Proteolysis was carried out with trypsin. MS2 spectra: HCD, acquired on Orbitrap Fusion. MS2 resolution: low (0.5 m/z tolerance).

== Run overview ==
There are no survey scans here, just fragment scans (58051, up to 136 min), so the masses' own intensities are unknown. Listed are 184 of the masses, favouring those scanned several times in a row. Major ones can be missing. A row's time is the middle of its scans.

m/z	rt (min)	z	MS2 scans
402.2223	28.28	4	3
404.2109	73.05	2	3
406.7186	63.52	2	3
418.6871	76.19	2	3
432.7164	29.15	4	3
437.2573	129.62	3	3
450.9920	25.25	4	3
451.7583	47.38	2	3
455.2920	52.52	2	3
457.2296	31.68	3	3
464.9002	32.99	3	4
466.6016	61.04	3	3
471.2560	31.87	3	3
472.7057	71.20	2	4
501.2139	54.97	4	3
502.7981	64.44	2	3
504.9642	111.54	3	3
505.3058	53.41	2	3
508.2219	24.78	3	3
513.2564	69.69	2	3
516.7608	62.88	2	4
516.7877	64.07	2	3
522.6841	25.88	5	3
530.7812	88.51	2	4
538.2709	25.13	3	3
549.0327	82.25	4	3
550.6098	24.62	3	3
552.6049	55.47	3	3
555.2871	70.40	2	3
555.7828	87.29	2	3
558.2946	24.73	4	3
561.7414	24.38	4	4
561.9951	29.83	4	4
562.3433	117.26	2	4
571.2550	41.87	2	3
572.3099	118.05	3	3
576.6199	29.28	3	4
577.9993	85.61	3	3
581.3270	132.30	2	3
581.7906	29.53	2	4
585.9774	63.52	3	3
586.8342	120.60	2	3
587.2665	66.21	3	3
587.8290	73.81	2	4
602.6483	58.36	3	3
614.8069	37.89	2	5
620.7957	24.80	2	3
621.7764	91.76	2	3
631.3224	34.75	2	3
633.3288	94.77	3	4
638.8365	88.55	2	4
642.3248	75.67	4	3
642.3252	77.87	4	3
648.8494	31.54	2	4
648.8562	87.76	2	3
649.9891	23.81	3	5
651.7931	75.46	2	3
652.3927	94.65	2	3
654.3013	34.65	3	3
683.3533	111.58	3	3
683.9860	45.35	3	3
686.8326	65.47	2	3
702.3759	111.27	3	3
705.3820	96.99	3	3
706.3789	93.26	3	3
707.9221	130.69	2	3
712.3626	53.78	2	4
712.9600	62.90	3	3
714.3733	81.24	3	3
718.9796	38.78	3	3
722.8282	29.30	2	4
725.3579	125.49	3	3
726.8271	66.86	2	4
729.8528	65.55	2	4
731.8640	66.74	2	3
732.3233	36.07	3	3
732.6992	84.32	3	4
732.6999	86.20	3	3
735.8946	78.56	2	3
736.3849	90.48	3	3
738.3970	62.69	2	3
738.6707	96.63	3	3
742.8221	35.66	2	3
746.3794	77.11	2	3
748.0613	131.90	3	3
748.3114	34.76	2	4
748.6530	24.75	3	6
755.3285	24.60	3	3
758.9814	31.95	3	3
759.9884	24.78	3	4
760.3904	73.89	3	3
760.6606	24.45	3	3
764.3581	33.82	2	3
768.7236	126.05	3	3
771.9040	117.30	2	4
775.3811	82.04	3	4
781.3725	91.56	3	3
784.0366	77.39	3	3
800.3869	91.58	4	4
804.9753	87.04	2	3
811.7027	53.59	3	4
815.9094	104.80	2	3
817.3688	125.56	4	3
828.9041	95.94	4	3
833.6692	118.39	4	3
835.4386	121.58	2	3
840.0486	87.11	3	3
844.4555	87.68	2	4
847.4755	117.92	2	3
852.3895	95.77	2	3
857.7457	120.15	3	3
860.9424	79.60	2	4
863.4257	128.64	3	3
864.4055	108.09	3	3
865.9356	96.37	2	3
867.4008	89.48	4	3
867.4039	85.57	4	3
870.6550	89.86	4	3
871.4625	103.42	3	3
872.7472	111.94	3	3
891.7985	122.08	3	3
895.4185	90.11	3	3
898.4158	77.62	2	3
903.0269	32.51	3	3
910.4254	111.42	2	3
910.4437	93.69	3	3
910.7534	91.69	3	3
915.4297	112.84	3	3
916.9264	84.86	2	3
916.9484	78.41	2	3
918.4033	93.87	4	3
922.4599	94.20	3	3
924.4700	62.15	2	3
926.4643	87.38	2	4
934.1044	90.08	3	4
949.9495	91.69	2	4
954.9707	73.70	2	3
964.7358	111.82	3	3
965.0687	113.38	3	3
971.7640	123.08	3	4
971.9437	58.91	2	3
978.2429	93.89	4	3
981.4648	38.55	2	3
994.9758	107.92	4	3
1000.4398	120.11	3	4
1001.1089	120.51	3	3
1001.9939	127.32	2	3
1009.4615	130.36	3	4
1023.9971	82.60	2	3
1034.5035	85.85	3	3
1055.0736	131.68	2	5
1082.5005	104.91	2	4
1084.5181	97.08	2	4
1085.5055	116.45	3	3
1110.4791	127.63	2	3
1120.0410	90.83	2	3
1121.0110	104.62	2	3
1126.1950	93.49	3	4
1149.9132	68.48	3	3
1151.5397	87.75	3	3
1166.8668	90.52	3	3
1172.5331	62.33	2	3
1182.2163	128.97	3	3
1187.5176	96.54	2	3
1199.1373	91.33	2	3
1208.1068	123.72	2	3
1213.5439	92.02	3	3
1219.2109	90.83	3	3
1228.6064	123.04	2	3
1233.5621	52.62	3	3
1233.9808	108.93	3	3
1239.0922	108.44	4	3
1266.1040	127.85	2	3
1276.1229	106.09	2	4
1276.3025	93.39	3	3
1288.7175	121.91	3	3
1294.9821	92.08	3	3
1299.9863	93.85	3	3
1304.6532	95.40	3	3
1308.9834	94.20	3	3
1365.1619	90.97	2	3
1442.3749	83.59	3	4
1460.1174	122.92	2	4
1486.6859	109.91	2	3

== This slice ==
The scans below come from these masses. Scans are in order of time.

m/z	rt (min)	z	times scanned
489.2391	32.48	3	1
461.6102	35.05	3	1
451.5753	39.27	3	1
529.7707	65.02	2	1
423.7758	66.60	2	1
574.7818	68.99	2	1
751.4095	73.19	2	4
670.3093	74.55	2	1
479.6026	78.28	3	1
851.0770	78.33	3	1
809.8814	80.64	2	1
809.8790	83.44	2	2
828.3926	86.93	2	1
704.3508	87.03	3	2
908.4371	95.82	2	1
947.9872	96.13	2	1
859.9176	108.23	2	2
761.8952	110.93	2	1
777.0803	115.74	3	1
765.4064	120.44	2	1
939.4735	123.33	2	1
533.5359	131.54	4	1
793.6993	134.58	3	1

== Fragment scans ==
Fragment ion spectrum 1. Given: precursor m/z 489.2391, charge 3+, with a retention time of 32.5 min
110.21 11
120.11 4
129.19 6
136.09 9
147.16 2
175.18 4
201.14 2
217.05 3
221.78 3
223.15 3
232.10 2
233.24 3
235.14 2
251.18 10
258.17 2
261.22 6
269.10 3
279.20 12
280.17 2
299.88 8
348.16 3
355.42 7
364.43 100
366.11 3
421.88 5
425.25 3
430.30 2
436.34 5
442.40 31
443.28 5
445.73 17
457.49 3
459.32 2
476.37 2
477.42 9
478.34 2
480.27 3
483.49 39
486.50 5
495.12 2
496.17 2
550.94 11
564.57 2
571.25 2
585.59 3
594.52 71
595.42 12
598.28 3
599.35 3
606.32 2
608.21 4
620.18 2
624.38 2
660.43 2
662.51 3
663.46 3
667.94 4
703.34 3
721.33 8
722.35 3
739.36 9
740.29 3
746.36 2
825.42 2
Proposed sequence: [Formyl]-IHSEEDERPIGR
Match confidence: 90%
Peak identities: 175.18 y1, 232.10 y2, 442.40 y4, 598.28 y5, 364.43 y6²⁺, 421.88 y7²⁺, 550.94 y9²⁺, 594.52 y10²⁺, 279.20 b2, 366.11 b3, 624.38 b5, 739.36 b6, 261.22 b2-H2O, 606.32 b5-H2O, 251.18 a2, 477.42 y8-H2O²⁺ or b4-H2O, 483.49 p-H2O³⁺, 110.21 imm. H, 443.28 y4 M+1, 740.29 b6 M+1

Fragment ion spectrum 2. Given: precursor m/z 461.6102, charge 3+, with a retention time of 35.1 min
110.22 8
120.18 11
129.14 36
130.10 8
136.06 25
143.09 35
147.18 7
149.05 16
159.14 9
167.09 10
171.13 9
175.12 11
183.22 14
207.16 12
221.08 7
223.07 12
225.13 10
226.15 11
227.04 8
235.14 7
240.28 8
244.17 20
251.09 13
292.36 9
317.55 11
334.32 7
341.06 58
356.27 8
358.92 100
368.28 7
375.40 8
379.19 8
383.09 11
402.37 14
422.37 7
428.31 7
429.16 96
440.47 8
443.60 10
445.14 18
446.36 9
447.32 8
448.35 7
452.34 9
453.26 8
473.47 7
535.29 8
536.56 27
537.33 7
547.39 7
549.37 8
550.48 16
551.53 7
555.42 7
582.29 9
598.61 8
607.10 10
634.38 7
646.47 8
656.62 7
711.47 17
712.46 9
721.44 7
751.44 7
Proposed sequence: AVIHQLSVYKPK
Match confidence: 99%
Peak identities: 147.18 y1, 244.17 y2, 535.29 y4, 634.38 y5, 721.44 y6, 550.48 y9²⁺, 607.10 y10²⁺, 656.62 y11²⁺, 171.13 b2, 549.37 b5, 375.40 b7²⁺, 129.14 y1-H2O, 226.15 y2-H2O, 143.09 a2, 110.22 imm. H, 136.06 imm. Y

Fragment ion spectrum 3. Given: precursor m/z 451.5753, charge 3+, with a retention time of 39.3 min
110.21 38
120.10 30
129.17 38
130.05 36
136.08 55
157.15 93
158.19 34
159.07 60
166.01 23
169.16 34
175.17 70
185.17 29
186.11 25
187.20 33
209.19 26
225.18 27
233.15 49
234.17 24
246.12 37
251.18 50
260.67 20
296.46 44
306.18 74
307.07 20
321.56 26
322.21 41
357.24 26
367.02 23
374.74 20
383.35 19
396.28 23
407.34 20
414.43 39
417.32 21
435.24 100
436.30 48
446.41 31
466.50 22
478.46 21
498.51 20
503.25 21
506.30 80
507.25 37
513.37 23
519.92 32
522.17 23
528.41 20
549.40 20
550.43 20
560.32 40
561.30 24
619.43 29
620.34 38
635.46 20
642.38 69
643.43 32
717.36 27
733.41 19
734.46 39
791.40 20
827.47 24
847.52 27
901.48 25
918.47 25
Proposed sequence: AIIHAINNAEMR
Match confidence: 99%
Peak identities: 175.17 y1, 306.18 y2, 435.24 y3, 506.30 y4, 620.34 y5, 734.46 y6, 528.41 y9²⁺, 185.17 b2, 619.43 b6, 733.41 b7, 717.36 y6-NH3, 407.34 a4, 157.15 a2 or y1-H2O, 417.32 b4-H2O or y3-H2O, 847.52 b8 or y7, 918.47 y8 or b9, 110.21 imm. H, 507.25 y4 M+1

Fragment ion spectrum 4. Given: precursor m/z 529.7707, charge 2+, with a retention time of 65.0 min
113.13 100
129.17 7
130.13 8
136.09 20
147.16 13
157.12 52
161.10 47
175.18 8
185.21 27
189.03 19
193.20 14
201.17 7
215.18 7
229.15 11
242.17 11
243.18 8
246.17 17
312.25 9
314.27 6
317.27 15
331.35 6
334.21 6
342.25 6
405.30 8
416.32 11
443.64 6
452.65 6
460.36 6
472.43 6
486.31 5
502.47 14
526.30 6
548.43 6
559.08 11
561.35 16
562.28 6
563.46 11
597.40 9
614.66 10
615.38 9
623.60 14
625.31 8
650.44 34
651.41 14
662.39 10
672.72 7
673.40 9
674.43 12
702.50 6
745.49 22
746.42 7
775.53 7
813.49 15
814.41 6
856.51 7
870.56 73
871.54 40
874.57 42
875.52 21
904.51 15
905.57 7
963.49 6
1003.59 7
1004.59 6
Proposed sequence: GMGYSFVAVK
Match confidence: 99%
Peak identities: 147.16 y1, 317.27 y3, 416.32 y4, 563.46 y5, 650.44 y6, 813.49 y7, 870.56 y8, 189.03 b2, 129.17 y1-H2O, 130.13 y1-NH3, 625.31 b6-H2O, 161.10 a2, 229.15 y2-NH3 or b3-NH3, 246.17 b3 or y2, 136.09 imm. Y, 651.41 y6 M+1, 814.41 y7 M+1, 871.54 y8 M+1

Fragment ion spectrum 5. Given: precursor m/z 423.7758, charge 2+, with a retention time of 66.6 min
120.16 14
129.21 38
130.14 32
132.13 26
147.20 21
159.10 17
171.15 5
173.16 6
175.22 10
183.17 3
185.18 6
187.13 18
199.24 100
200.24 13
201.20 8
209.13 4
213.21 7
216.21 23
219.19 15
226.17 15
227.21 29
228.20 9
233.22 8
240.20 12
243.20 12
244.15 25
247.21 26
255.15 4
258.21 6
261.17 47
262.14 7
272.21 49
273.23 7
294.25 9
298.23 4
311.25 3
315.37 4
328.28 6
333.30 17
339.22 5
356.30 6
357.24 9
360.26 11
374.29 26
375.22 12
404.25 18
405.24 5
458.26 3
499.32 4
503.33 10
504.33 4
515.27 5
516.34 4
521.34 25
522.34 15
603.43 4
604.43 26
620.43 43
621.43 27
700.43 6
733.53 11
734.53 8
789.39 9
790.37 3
Proposed sequence: LIFVLNK
Match confidence: 98%
Peak identities: 147.20 y1, 261.17 y2, 620.43 y5, 733.53 y6, 227.21 b2, 700.43 b6, 129.21 y1-H2O, 243.20 y2-H2O, 244.15 y2-NH3, 603.43 y5-NH3, 209.13 b2-H2O, 199.24 a2, 357.24 y3-NH3 or b3-NH3, 374.29 y3 or b3, 120.16 imm. F

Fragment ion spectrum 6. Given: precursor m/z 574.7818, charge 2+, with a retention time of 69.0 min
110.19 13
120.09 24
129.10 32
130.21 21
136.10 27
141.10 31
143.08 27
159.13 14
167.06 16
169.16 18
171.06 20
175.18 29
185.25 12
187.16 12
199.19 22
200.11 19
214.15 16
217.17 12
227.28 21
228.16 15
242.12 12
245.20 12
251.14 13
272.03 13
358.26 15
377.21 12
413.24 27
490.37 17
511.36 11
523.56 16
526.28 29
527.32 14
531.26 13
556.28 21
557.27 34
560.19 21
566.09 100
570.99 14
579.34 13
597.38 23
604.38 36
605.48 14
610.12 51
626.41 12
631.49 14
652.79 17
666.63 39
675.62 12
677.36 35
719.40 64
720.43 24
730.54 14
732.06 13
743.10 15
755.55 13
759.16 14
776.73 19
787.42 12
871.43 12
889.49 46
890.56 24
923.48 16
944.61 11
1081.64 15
Proposed sequence: QMGIDNLMAR
Match confidence: 99%
Peak identities: 175.18 y1, 377.21 y3, 490.37 y4, 604.38 y5, 719.40 y6, 889.49 y8, 242.12 b2-H2O, 413.24 b4-NH3, 566.09 p-H2O²⁺, 605.48 y5 M+1, 720.43 y6 M+1, 890.56 y8 M+1

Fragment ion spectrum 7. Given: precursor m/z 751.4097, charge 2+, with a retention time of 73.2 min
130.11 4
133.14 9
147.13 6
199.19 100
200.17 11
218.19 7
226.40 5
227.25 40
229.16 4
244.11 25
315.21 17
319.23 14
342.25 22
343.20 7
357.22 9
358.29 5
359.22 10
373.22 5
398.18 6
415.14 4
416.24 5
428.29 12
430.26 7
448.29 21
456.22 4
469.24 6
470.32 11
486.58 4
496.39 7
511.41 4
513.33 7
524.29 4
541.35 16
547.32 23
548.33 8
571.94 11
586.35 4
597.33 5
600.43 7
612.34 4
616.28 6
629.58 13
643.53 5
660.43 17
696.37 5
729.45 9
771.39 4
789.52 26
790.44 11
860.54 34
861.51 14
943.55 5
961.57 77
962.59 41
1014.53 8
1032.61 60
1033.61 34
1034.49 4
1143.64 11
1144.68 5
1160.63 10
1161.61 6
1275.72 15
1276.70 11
Proposed sequence: LIDQATAEIVETAK
Match confidence: 99%
Peak identities: 147.13 y1, 218.19 y2, 319.23 y3, 448.29 y4, 547.32 y5, 660.43 y6, 789.52 y7, 860.54 y8, 961.57 y9, 1032.61 y10, 1160.63 y11, 1275.72 y12, 227.25 b2, 342.25 b3, 470.32 b4, 541.35 b5, 130.11 y1-NH3, 430.26 y4-H2O, 771.39 y7-H2O, 943.55 y9-H2O, 1014.53 y10-H2O, 1143.64 y11-NH3, 571.94 y11-H2O²⁺, 629.58 y12-H2O²⁺, 524.29 b5-NH3, 696.37 b7-NH3, 199.19 a2, 513.33 a5, 548.33 y5 M+1, 790.44 y7 M+1, 861.51 y8 M+1, 962.59 y9 M+1, 1033.61 y10 M+1, 1144.68 y11-NH3 M+1, 1161.61 y11 M+1, 1276.70 y12 M+1

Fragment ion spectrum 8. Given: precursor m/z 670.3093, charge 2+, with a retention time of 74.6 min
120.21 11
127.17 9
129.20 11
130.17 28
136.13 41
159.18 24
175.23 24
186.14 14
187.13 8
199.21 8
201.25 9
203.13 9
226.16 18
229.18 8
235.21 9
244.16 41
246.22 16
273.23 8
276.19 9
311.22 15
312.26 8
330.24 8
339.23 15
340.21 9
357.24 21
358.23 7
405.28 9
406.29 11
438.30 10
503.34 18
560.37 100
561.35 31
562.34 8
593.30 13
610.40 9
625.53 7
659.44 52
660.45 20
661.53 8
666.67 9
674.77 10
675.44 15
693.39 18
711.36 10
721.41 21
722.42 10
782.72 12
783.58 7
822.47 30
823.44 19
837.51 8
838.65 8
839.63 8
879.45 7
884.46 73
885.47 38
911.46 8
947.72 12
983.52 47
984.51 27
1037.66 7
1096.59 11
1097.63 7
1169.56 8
Proposed sequence: ENIVYQCWER
Match confidence: 90%
Peak identities: 175.23 y1, 593.30 y4, 721.41 y5, 884.46 y6, 983.52 y7, 1096.59 y8, 244.16 b2, 357.24 b3, 226.16 b2-H2O, 339.23 b3-H2O, 438.30 b4-H2O, 822.47 a7, 136.13 imm. Y, 159.18 imm. W, 358.23 b3 M+1, 722.42 y5 M+1, 885.47 y6 M+1, 984.51 y7 M+1, 1097.63 y8 M+1

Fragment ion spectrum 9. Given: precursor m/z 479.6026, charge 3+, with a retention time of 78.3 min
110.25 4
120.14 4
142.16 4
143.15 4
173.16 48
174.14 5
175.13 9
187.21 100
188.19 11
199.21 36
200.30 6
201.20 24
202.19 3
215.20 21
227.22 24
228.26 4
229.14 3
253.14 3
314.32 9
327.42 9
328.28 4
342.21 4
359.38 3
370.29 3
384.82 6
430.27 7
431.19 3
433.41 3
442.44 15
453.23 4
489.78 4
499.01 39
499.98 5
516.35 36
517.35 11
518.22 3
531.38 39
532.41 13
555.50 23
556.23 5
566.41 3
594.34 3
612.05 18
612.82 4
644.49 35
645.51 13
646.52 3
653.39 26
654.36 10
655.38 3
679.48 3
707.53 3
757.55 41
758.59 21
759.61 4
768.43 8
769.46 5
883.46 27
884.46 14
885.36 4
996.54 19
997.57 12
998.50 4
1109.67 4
Proposed sequence: TILLIDDHPMLR
Match confidence: 99%
Peak identities: 175.13 y1, 516.35 y4, 653.39 y5, 768.43 y6, 384.82 y6²⁺, 883.46 y7, 442.44 y7²⁺, 996.54 y8, 499.01 y8²⁺, 1109.67 y9, 555.50 y9²⁺, 612.05 y10²⁺, 215.20 b2, 328.28 b3, 489.78 y8-H2O²⁺, 566.41 b10-H2O²⁺, 187.21 a2, 110.25 imm. H, 517.35 y4 M+1, 654.36 y5 M+1, 769.46 y6 M+1, 884.46 y7 M+1, 997.57 y8 M+1

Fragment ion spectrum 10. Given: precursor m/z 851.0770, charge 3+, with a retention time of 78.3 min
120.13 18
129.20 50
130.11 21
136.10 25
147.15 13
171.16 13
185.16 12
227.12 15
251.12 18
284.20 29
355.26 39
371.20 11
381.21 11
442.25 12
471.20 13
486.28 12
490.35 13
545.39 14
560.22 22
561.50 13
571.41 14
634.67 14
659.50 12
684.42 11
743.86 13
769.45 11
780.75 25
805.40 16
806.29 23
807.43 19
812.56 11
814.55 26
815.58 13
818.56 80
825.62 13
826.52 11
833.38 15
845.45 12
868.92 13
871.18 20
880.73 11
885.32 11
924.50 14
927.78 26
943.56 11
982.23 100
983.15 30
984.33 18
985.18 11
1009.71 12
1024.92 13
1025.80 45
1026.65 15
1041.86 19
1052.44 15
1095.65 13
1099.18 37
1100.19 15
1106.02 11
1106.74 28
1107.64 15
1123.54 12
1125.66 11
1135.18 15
Proposed sequence: GLLAFSPEKPGTTEAQCNYYYAK
Match confidence: 90%
Peak identities: 147.15 y1, 381.21 y3, 924.50 y7, 1052.44 y8, 1123.54 y9, 868.92 y15²⁺, 982.23 y17²⁺, 1025.80 y18²⁺, 1099.18 y19²⁺, 171.16 b2, 284.20 b3, 355.26 b4, 943.56 b9, 814.55 b16²⁺, 129.20 y1-H2O, 571.41 b6-H2O, 845.45 p-H2O³⁺, 120.13 imm. F, 136.10 imm. Y

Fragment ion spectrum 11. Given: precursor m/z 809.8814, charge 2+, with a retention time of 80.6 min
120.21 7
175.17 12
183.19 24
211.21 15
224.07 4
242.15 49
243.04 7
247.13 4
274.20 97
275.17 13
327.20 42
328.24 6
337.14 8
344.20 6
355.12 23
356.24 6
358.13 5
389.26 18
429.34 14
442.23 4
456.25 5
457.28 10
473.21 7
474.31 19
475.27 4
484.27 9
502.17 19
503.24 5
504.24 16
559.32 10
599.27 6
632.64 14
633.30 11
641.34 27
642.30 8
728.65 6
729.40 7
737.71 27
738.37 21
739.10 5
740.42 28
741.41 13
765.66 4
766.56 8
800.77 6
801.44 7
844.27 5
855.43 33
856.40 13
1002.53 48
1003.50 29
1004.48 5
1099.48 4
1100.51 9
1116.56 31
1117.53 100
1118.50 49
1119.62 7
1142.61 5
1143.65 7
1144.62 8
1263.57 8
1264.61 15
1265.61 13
Proposed sequence: SGPLFS[Formyl]FDVHDDVR
Match confidence: 90%
Peak identities: 175.17 y1, 274.20 y2, 389.26 y3, 504.24 y4, 641.34 y5, 740.42 y6, 855.43 y7, 1002.53 y8, 1117.53 y9, 559.32 y9²⁺, 1264.61 y10, 766.56 y13²⁺, 242.15 b3, 355.12 b4, 1099.48 y9-H2O, 1100.51 y9-NH3, 224.07 b3-H2O, 337.14 b4-H2O, 484.27 b5-H2O, 599.27 b6-H2O, 327.20 a4, 474.31 a5, 502.17 b5 or y8²⁺, 120.21 imm. F, 356.24 b4 M+1, 642.30 y5 M+1, 741.41 y6 M+1, 856.40 y7 M+1, 1003.50 y8 M+1, 1118.50 y9 M+1, 1265.61 y10 M+1

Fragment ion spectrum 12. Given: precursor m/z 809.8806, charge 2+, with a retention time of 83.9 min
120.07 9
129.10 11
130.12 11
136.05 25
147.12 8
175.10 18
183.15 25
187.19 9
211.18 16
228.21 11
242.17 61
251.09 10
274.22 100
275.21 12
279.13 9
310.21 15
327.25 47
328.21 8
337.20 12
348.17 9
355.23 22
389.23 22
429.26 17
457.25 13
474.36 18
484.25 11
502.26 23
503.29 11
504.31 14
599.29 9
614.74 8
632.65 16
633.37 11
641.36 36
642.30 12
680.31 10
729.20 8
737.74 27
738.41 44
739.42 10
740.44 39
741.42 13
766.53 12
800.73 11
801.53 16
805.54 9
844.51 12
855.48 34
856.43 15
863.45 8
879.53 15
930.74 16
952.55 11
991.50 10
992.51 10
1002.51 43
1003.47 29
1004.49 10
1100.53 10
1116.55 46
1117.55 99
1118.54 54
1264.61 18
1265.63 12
Same precursor as scan 11, but 3 min later. The peaks in common include that scan's y4, y5, y6, y7, y8, y9, y10 and y13²⁺.
Proposed sequence: SGPLFS[Formyl]FDVHDDVR
Match confidence: 90%
Peak identities: 175.10 y1, 274.22 y2, 389.23 y3, 504.31 y4, 641.36 y5, 740.44 y6, 855.48 y7, 1002.51 y8, 1117.55 y9, 1264.61 y10, 766.53 y13²⁺, 242.17 b3, 355.23 b4, 502.26 b5, 879.53 b8, 1100.53 y9-NH3, 337.20 b4-H2O, 484.25 b5-H2O, 599.29 b6-H2O, 327.25 a4, 474.36 a5, 120.07 imm. F, 642.30 y5 M+1, 741.42 y6 M+1, 856.43 y7 M+1, 1003.47 y8 M+1, 1118.54 y9 M+1, 1265.63 y10 M+1

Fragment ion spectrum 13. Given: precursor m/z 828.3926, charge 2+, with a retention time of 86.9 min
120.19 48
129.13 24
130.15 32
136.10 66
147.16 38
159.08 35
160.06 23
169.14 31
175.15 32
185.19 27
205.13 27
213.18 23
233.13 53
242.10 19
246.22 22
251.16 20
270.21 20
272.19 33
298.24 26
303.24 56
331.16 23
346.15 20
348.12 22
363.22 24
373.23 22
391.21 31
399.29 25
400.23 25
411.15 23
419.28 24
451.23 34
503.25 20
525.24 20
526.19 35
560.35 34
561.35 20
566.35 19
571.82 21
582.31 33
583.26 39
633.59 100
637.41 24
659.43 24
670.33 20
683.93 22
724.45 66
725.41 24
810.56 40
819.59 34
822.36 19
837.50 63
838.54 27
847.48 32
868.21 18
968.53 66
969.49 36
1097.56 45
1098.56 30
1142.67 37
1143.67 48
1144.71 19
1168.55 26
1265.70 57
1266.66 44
Proposed sequence: MTGTPAEMLSADYIR
Match confidence: 50%
Close rivals: MTGTPAEMLSADYLR - 50%
I/L variants: identical fragment masses.
Peak identities, taking the likeliest candidate: 175.15 y1, 451.23 y3, 566.35 y4, 637.41 y5, 724.45 y6, 837.50 y7, 419.28 y7²⁺, 968.53 y8, 1097.56 y9, 1168.55 y10, 1265.70 y11, 633.59 y11²⁺, 683.93 y12²⁺, 233.13 b2, 391.21 b4, 270.21 y2-H2O, 272.19 b3-H2O, 373.23 b4-H2O, 670.33 b7-H2O, 205.13 a2, 363.22 a4, 819.59 p-H2O²⁺, 136.10 imm. Y, 725.41 y6 M+1, 838.54 y7 M+1, 969.49 y8 M+1, 1098.56 y9 M+1, 1266.66 y11 M+1

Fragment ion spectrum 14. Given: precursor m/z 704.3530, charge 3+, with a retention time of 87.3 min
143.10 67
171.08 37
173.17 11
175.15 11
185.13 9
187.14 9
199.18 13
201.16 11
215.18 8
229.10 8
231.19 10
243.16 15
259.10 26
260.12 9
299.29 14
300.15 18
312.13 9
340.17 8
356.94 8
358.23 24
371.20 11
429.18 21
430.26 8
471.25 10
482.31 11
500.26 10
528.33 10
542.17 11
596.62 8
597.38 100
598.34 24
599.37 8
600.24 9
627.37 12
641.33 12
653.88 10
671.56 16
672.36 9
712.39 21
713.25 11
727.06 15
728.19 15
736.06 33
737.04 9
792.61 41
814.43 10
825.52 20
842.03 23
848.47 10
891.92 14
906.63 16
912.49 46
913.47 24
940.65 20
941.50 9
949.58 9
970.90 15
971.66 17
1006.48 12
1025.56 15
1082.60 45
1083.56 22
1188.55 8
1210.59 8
Proposed sequence: AVEEVIEMQGLSLDPTSHR
Match confidence: 99%
Peak identities: 175.15 y1, 312.13 y2, 500.26 y4, 597.38 y5, 299.29 y5²⁺, 712.39 y6, 356.94 y6²⁺, 825.52 y7, 912.49 y8, 1025.56 y9, 1082.60 y10, 1210.59 y11, 671.56 y12²⁺, 736.06 y13²⁺, 792.61 y14²⁺, 842.03 y15²⁺, 906.63 y16²⁺, 970.90 y17²⁺, 171.08 b2, 300.15 b3, 429.18 b4, 215.18 b4²⁺, 528.33 b5, 641.33 b6, 600.24 b11²⁺, 482.31 y4-H2O, 727.06 y13-H2O²⁺, 143.10 a2, 598.34 y5 M+1, 713.25 y6 M+1, 913.47 y8 M+1, 1083.56 y10 M+1

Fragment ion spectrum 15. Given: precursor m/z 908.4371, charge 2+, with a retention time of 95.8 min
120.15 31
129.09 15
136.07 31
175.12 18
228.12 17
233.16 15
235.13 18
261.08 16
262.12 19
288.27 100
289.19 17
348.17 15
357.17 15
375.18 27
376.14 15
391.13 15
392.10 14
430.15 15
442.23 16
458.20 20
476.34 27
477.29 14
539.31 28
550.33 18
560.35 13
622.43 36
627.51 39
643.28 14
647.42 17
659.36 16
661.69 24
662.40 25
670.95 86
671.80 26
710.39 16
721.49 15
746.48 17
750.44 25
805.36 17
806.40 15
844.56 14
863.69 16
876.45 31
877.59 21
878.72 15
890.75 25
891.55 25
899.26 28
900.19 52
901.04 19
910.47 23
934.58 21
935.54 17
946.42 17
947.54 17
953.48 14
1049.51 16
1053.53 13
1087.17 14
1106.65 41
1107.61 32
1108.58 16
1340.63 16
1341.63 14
Proposed sequence: [Formyl]-TMNTPHGDAITVFDLR
Match confidence: 70%
Close rivals: T[Formyl]MNTPHGDAITVFDLR - 15%
Positional isomers that this scan does not fully resolve.
Peak identities, taking the likeliest candidate: 175.12 y1, 288.27 y2, 550.33 y4, 750.44 y6, 863.69 y7, 934.58 y8, 1106.65 y10, 622.43 y11²⁺, 1340.63 y12, 670.95 y12²⁺, 721.49 y13²⁺, 261.08 b2, 375.18 b3, 476.34 b4, 710.39 b6, 953.48 b9, 357.17 b3-H2O, 458.20 b4-H2O, 233.16 a2, 1049.51 y9 or b10-NH3, 120.15 imm. F, 1107.61 y10 M+1, 1341.63 y12 M+1

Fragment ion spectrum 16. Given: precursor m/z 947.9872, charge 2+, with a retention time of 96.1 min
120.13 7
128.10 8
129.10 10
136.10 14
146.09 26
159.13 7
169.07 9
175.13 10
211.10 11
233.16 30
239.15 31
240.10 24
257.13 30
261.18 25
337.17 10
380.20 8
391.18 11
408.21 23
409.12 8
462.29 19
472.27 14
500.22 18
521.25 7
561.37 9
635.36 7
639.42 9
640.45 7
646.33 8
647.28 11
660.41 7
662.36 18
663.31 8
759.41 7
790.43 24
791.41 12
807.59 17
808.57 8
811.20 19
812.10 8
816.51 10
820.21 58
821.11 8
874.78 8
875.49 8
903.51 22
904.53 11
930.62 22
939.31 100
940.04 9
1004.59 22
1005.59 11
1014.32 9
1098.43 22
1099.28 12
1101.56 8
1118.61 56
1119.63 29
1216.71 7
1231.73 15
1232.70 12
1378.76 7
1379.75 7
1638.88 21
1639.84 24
Proposed sequence: QQPYFLNTLQTVASER
Match confidence: 99%
Peak identities: 175.13 y1, 391.18 y3, 462.29 y4, 561.37 y5, 662.36 y6, 790.43 y7, 903.51 y8, 1004.59 y9, 1118.61 y10, 1231.73 y11, 1378.76 y12, 1638.88 y14, 820.21 y14²⁺, 257.13 b2, 1101.56 y10-NH3, 239.15 b2-H2O, 337.17 b3-NH3, 500.22 b4-NH3, 646.33 b5-H2O, 647.28 b5-NH3, 759.41 b6-H2O, 1216.71 b10-NH3, 939.31 p-H2O²⁺, 120.13 imm. F, 136.10 imm. Y, 663.31 y6 M+1, 791.41 y7 M+1, 904.53 y8 M+1, 1005.59 y9 M+1, 1119.63 y10 M+1, 1232.70 y11 M+1, 1379.75 y12 M+1, 1639.84 y14 M+1

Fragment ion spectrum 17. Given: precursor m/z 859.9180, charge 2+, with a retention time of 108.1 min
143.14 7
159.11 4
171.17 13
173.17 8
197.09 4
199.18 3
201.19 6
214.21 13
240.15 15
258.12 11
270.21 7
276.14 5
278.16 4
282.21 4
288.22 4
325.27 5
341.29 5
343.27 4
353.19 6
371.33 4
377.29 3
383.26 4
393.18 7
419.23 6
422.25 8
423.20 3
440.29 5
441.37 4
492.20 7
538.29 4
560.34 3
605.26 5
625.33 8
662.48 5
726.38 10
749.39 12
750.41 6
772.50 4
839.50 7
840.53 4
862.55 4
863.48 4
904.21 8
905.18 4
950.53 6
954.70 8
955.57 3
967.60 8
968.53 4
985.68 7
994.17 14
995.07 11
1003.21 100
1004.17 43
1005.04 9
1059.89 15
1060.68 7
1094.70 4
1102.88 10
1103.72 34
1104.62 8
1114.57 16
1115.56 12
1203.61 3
Proposed sequence: VNYDIFQLTSFDEK
Match confidence: 99%
Peak identities: 276.14 y2, 538.29 y4, 625.33 y5, 726.38 y6, 839.50 y7, 967.60 y8, 1114.57 y9, 214.21 b2, 377.29 b3, 492.20 b4, 605.26 b5, 1094.70 b9, 258.12 y2-H2O, 950.53 y8-NH3, 197.09 b2-NH3, 862.55 b7-H2O, 863.48 b7-NH3, 840.53 y7 M+1, 968.53 y8 M+1, 1115.56 y9 M+1

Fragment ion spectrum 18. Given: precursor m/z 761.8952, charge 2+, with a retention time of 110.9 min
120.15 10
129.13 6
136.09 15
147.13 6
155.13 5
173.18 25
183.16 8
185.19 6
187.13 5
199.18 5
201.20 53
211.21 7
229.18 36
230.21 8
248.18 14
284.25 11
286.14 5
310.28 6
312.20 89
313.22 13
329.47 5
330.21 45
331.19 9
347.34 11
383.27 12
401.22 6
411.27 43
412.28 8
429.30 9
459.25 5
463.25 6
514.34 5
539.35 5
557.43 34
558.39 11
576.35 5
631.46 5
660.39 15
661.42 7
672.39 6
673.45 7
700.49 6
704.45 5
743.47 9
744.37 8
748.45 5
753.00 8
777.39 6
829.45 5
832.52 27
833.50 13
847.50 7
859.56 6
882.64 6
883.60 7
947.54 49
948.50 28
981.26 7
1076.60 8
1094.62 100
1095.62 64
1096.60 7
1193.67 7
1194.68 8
Proposed sequence: DLTVFDATCPLVTK
Match confidence: 90%
Peak identities: 147.13 y1, 248.18 y2, 347.34 y3, 557.43 y5, 660.39 y6, 832.52 y8, 947.54 y9, 1094.62 y10, 1193.67 y11, 704.45 y13²⁺, 229.18 b2, 330.21 b3, 429.30 b4, 576.35 b5, 129.13 y1-H2O, 743.47 y7-H2O, 1076.60 y10-H2O, 211.21 b2-H2O, 312.20 b3-H2O, 411.27 b4-H2O, 673.45 b6-H2O, 201.20 a2, 401.22 a4, 753.00 p-H2O²⁺, 120.15 imm. F, 412.28 b4-H2O M+1, 661.42 y6 M+1, 833.50 y8 M+1, 1095.62 y10 M+1

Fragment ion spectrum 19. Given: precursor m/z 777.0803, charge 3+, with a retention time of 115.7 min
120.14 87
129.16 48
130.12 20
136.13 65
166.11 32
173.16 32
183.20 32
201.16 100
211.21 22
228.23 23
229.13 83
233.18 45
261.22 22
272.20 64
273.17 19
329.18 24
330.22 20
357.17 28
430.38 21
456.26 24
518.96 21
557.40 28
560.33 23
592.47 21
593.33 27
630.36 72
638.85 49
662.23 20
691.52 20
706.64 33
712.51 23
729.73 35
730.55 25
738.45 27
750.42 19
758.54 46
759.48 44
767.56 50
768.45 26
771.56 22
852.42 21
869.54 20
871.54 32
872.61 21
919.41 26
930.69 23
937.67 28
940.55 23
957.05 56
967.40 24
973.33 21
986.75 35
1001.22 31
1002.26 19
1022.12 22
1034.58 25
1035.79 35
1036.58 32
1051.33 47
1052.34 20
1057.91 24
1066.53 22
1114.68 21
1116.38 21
Proposed sequence: VEAGVIKDQLNQYLKPFGYF
Match confidence: 99%
Peak identities: 166.11 y1, 329.18 y2, 630.36 y5, 758.54 y6, 871.54 y7, 1034.58 y8, 638.85 y10²⁺, 937.67 y15²⁺, 1051.33 y18²⁺, 229.13 b2, 357.17 b4, 456.26 b5, 940.55 b9, 729.73 b13²⁺, 1001.22 b18²⁺, 211.21 b2-H2O, 201.16 a2, 272.20 a3, 120.14 imm. F, 136.13 imm. Y, 872.61 y7 M+1

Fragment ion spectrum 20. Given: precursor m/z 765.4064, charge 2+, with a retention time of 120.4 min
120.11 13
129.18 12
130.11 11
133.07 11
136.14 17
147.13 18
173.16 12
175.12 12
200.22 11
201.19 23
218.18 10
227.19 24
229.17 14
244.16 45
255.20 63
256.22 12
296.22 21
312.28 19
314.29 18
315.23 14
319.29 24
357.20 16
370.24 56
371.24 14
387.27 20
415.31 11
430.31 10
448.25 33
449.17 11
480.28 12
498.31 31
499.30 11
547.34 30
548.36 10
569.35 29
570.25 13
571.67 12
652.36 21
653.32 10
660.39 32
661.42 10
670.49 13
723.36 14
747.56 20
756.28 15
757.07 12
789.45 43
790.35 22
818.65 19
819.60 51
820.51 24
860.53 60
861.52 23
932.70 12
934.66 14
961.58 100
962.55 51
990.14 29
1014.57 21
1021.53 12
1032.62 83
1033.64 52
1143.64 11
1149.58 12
Relative to scan 7, the neutral mass is about 27.99 Da heavier. Shared peaks include that scan's y3, y4, y5, y6, y7, y8, y9 and y10. Moved by the same mass: scan 7's b2 to 255.20, b3 to 370.24, b4 to 498.31, b5 to 569.35.
Proposed sequence: [Formyl]-LIDQATAEIVETAK
Match confidence: 85%
Peak identities: 147.13 y1, 218.18 y2, 319.29 y3, 448.25 y4, 547.34 y5, 660.39 y6, 789.45 y7, 860.53 y8, 961.58 y9, 1032.62 y10, 255.20 b2, 370.24 b3, 498.31 b4, 569.35 b5, 670.49 b6, 129.18 y1-H2O, 200.22 y2-H2O, 201.19 y2-NH3, 430.31 y4-H2O, 1014.57 y10-H2O, 1143.64 y11-NH3, 480.28 b4-H2O, 652.36 b6-H2O, 723.36 b7-H2O, 227.19 a2, 371.24 b3 M+1, 449.17 y4 M+1, 499.30 b4 M+1, 548.36 y5 M+1, 570.25 b5 M+1, 661.42 y6 M+1, 790.35 y7 M+1, 861.52 y8 M+1, 962.55 y9 M+1, 1033.64 y10 M+1

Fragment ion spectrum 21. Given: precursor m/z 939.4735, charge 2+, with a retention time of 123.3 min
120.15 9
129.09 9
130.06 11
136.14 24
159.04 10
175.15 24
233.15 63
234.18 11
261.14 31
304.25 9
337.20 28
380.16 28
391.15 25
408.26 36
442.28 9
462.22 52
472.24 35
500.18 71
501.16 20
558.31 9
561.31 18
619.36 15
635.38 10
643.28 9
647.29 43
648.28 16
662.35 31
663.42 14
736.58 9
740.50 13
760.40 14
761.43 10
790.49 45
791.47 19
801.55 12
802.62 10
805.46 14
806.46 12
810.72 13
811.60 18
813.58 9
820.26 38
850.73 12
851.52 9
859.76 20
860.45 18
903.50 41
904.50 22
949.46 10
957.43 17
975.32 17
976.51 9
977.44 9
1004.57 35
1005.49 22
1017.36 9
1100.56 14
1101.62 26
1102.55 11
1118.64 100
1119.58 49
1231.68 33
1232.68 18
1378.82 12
Compared with scan 16, the neutral mass is about 17.03 Da lighter. Shared peaks include scan 16's y6, y7, y8, y9, y10, y11, y12 and y14²⁺.
Proposed sequence: [Gln->pyro-Glu]-QQPYFLNTLQTVASER
Match confidence: 99%
Peak identities: 175.15 y1, 304.25 y2, 391.15 y3, 462.22 y4, 561.31 y5, 662.35 y6, 790.49 y7, 903.50 y8, 1004.57 y9, 1118.64 y10, 1231.68 y11, 1378.82 y12, 820.26 y14²⁺, 337.20 b3, 500.18 b4, 647.29 b5, 760.40 b6, 1100.56 y10-H2O, 957.43 b8-H2O, 472.24 a4, 619.36 a5, 120.15 imm. F, 136.14 imm. Y, 501.16 b4 M+1, 648.28 b5 M+1, 663.42 y6 M+1, 791.47 y7 M+1, 904.50 y8 M+1, 1005.49 y9 M+1, 1119.58 y10 M+1, 1232.68 y11 M+1

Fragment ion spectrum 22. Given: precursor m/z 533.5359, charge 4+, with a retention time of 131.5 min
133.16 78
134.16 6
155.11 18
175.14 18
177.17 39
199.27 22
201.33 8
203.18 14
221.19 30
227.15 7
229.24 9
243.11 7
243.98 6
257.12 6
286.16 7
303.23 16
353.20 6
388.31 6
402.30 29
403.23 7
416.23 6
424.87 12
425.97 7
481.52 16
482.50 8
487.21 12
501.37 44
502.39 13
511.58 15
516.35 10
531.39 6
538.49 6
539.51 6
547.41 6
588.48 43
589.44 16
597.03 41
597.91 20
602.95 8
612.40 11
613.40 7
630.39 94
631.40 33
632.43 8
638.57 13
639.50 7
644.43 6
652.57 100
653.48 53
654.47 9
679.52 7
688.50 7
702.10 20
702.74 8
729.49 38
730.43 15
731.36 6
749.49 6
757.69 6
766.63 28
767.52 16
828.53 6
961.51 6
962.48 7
Proposed sequence: none found

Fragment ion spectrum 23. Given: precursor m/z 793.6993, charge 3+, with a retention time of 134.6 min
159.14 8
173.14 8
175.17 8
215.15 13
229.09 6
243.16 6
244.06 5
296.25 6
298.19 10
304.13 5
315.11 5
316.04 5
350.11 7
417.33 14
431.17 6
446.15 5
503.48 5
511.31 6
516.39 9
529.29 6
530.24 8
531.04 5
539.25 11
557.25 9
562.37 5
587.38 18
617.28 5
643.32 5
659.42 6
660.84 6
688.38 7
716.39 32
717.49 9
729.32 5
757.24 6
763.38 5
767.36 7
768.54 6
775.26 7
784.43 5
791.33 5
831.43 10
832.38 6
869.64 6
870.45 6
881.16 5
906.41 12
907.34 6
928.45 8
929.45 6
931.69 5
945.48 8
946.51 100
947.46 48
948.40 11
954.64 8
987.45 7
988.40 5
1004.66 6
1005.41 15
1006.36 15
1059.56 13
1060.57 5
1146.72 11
Proposed sequence: ELAGWMCDVLDSIN[+0.9840]DEAVIER
Match confidence: 85%
Peak identities: 175.17 y1, 304.13 y2, 417.33 y3, 516.39 y4, 587.38 y5, 716.39 y6, 831.43 y7, 946.51 y8, 1059.56 y9, 530.24 y9²⁺, 1146.72 y10, 243.16 b2, 557.25 b5, 688.38 b6, 791.33 b7, 906.41 b8, 1005.41 b9, 617.28 b11²⁺, 660.84 b12²⁺, 928.45 y8-H2O, 296.25 b3-H2O, 539.25 b5-H2O, 987.45 b9-H2O, 215.15 a2, 529.29 a5, 763.38 a7, 159.14 imm. W, 907.34 b8 M+1, 947.46 y8 M+1, 1060.57 y9 M+1

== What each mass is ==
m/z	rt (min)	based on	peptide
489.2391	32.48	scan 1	[Formyl]-IHSEEDERPIGR
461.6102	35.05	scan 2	AVIHQLSVYKPK
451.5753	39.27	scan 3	AIIHAINNAEMR
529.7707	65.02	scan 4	GMGYSFVAVK
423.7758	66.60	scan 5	LIFVLNK
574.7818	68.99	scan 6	QMGIDNLMAR
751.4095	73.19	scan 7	LIDQATAEIVETAK
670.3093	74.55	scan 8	ENIVYQCWER
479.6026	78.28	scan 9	TILLIDDHPMLR
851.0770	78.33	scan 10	GLLAFSPEKPGTTEAQCNYYYAK
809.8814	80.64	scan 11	SGPLFS[Formyl]FDVHDDVR
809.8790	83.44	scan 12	SGPLFS[Formyl]FDVHDDVR
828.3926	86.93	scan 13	MTGTPAEMLSADYIR (I or L uncertain)
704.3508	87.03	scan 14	AVEEVIEMQGLSLDPTSHR
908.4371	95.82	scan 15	[Formyl]-TMNTPHGDAITVFDLR (site uncertain)
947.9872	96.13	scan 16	QQPYFLNTLQTVASER
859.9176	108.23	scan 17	VNYDIFQLTSFDEK
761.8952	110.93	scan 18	DLTVFDATCPLVTK
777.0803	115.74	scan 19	VEAGVIKDQLNQYLKPFGYF
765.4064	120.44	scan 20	[Formyl]-LIDQATAEIVETAK
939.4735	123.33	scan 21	[Gln->pyro-Glu]-QQPYFLNTLQTVASER
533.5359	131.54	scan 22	unknown
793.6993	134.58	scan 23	ELAGWMCDVLDSIN[+0.9840]DEAVIER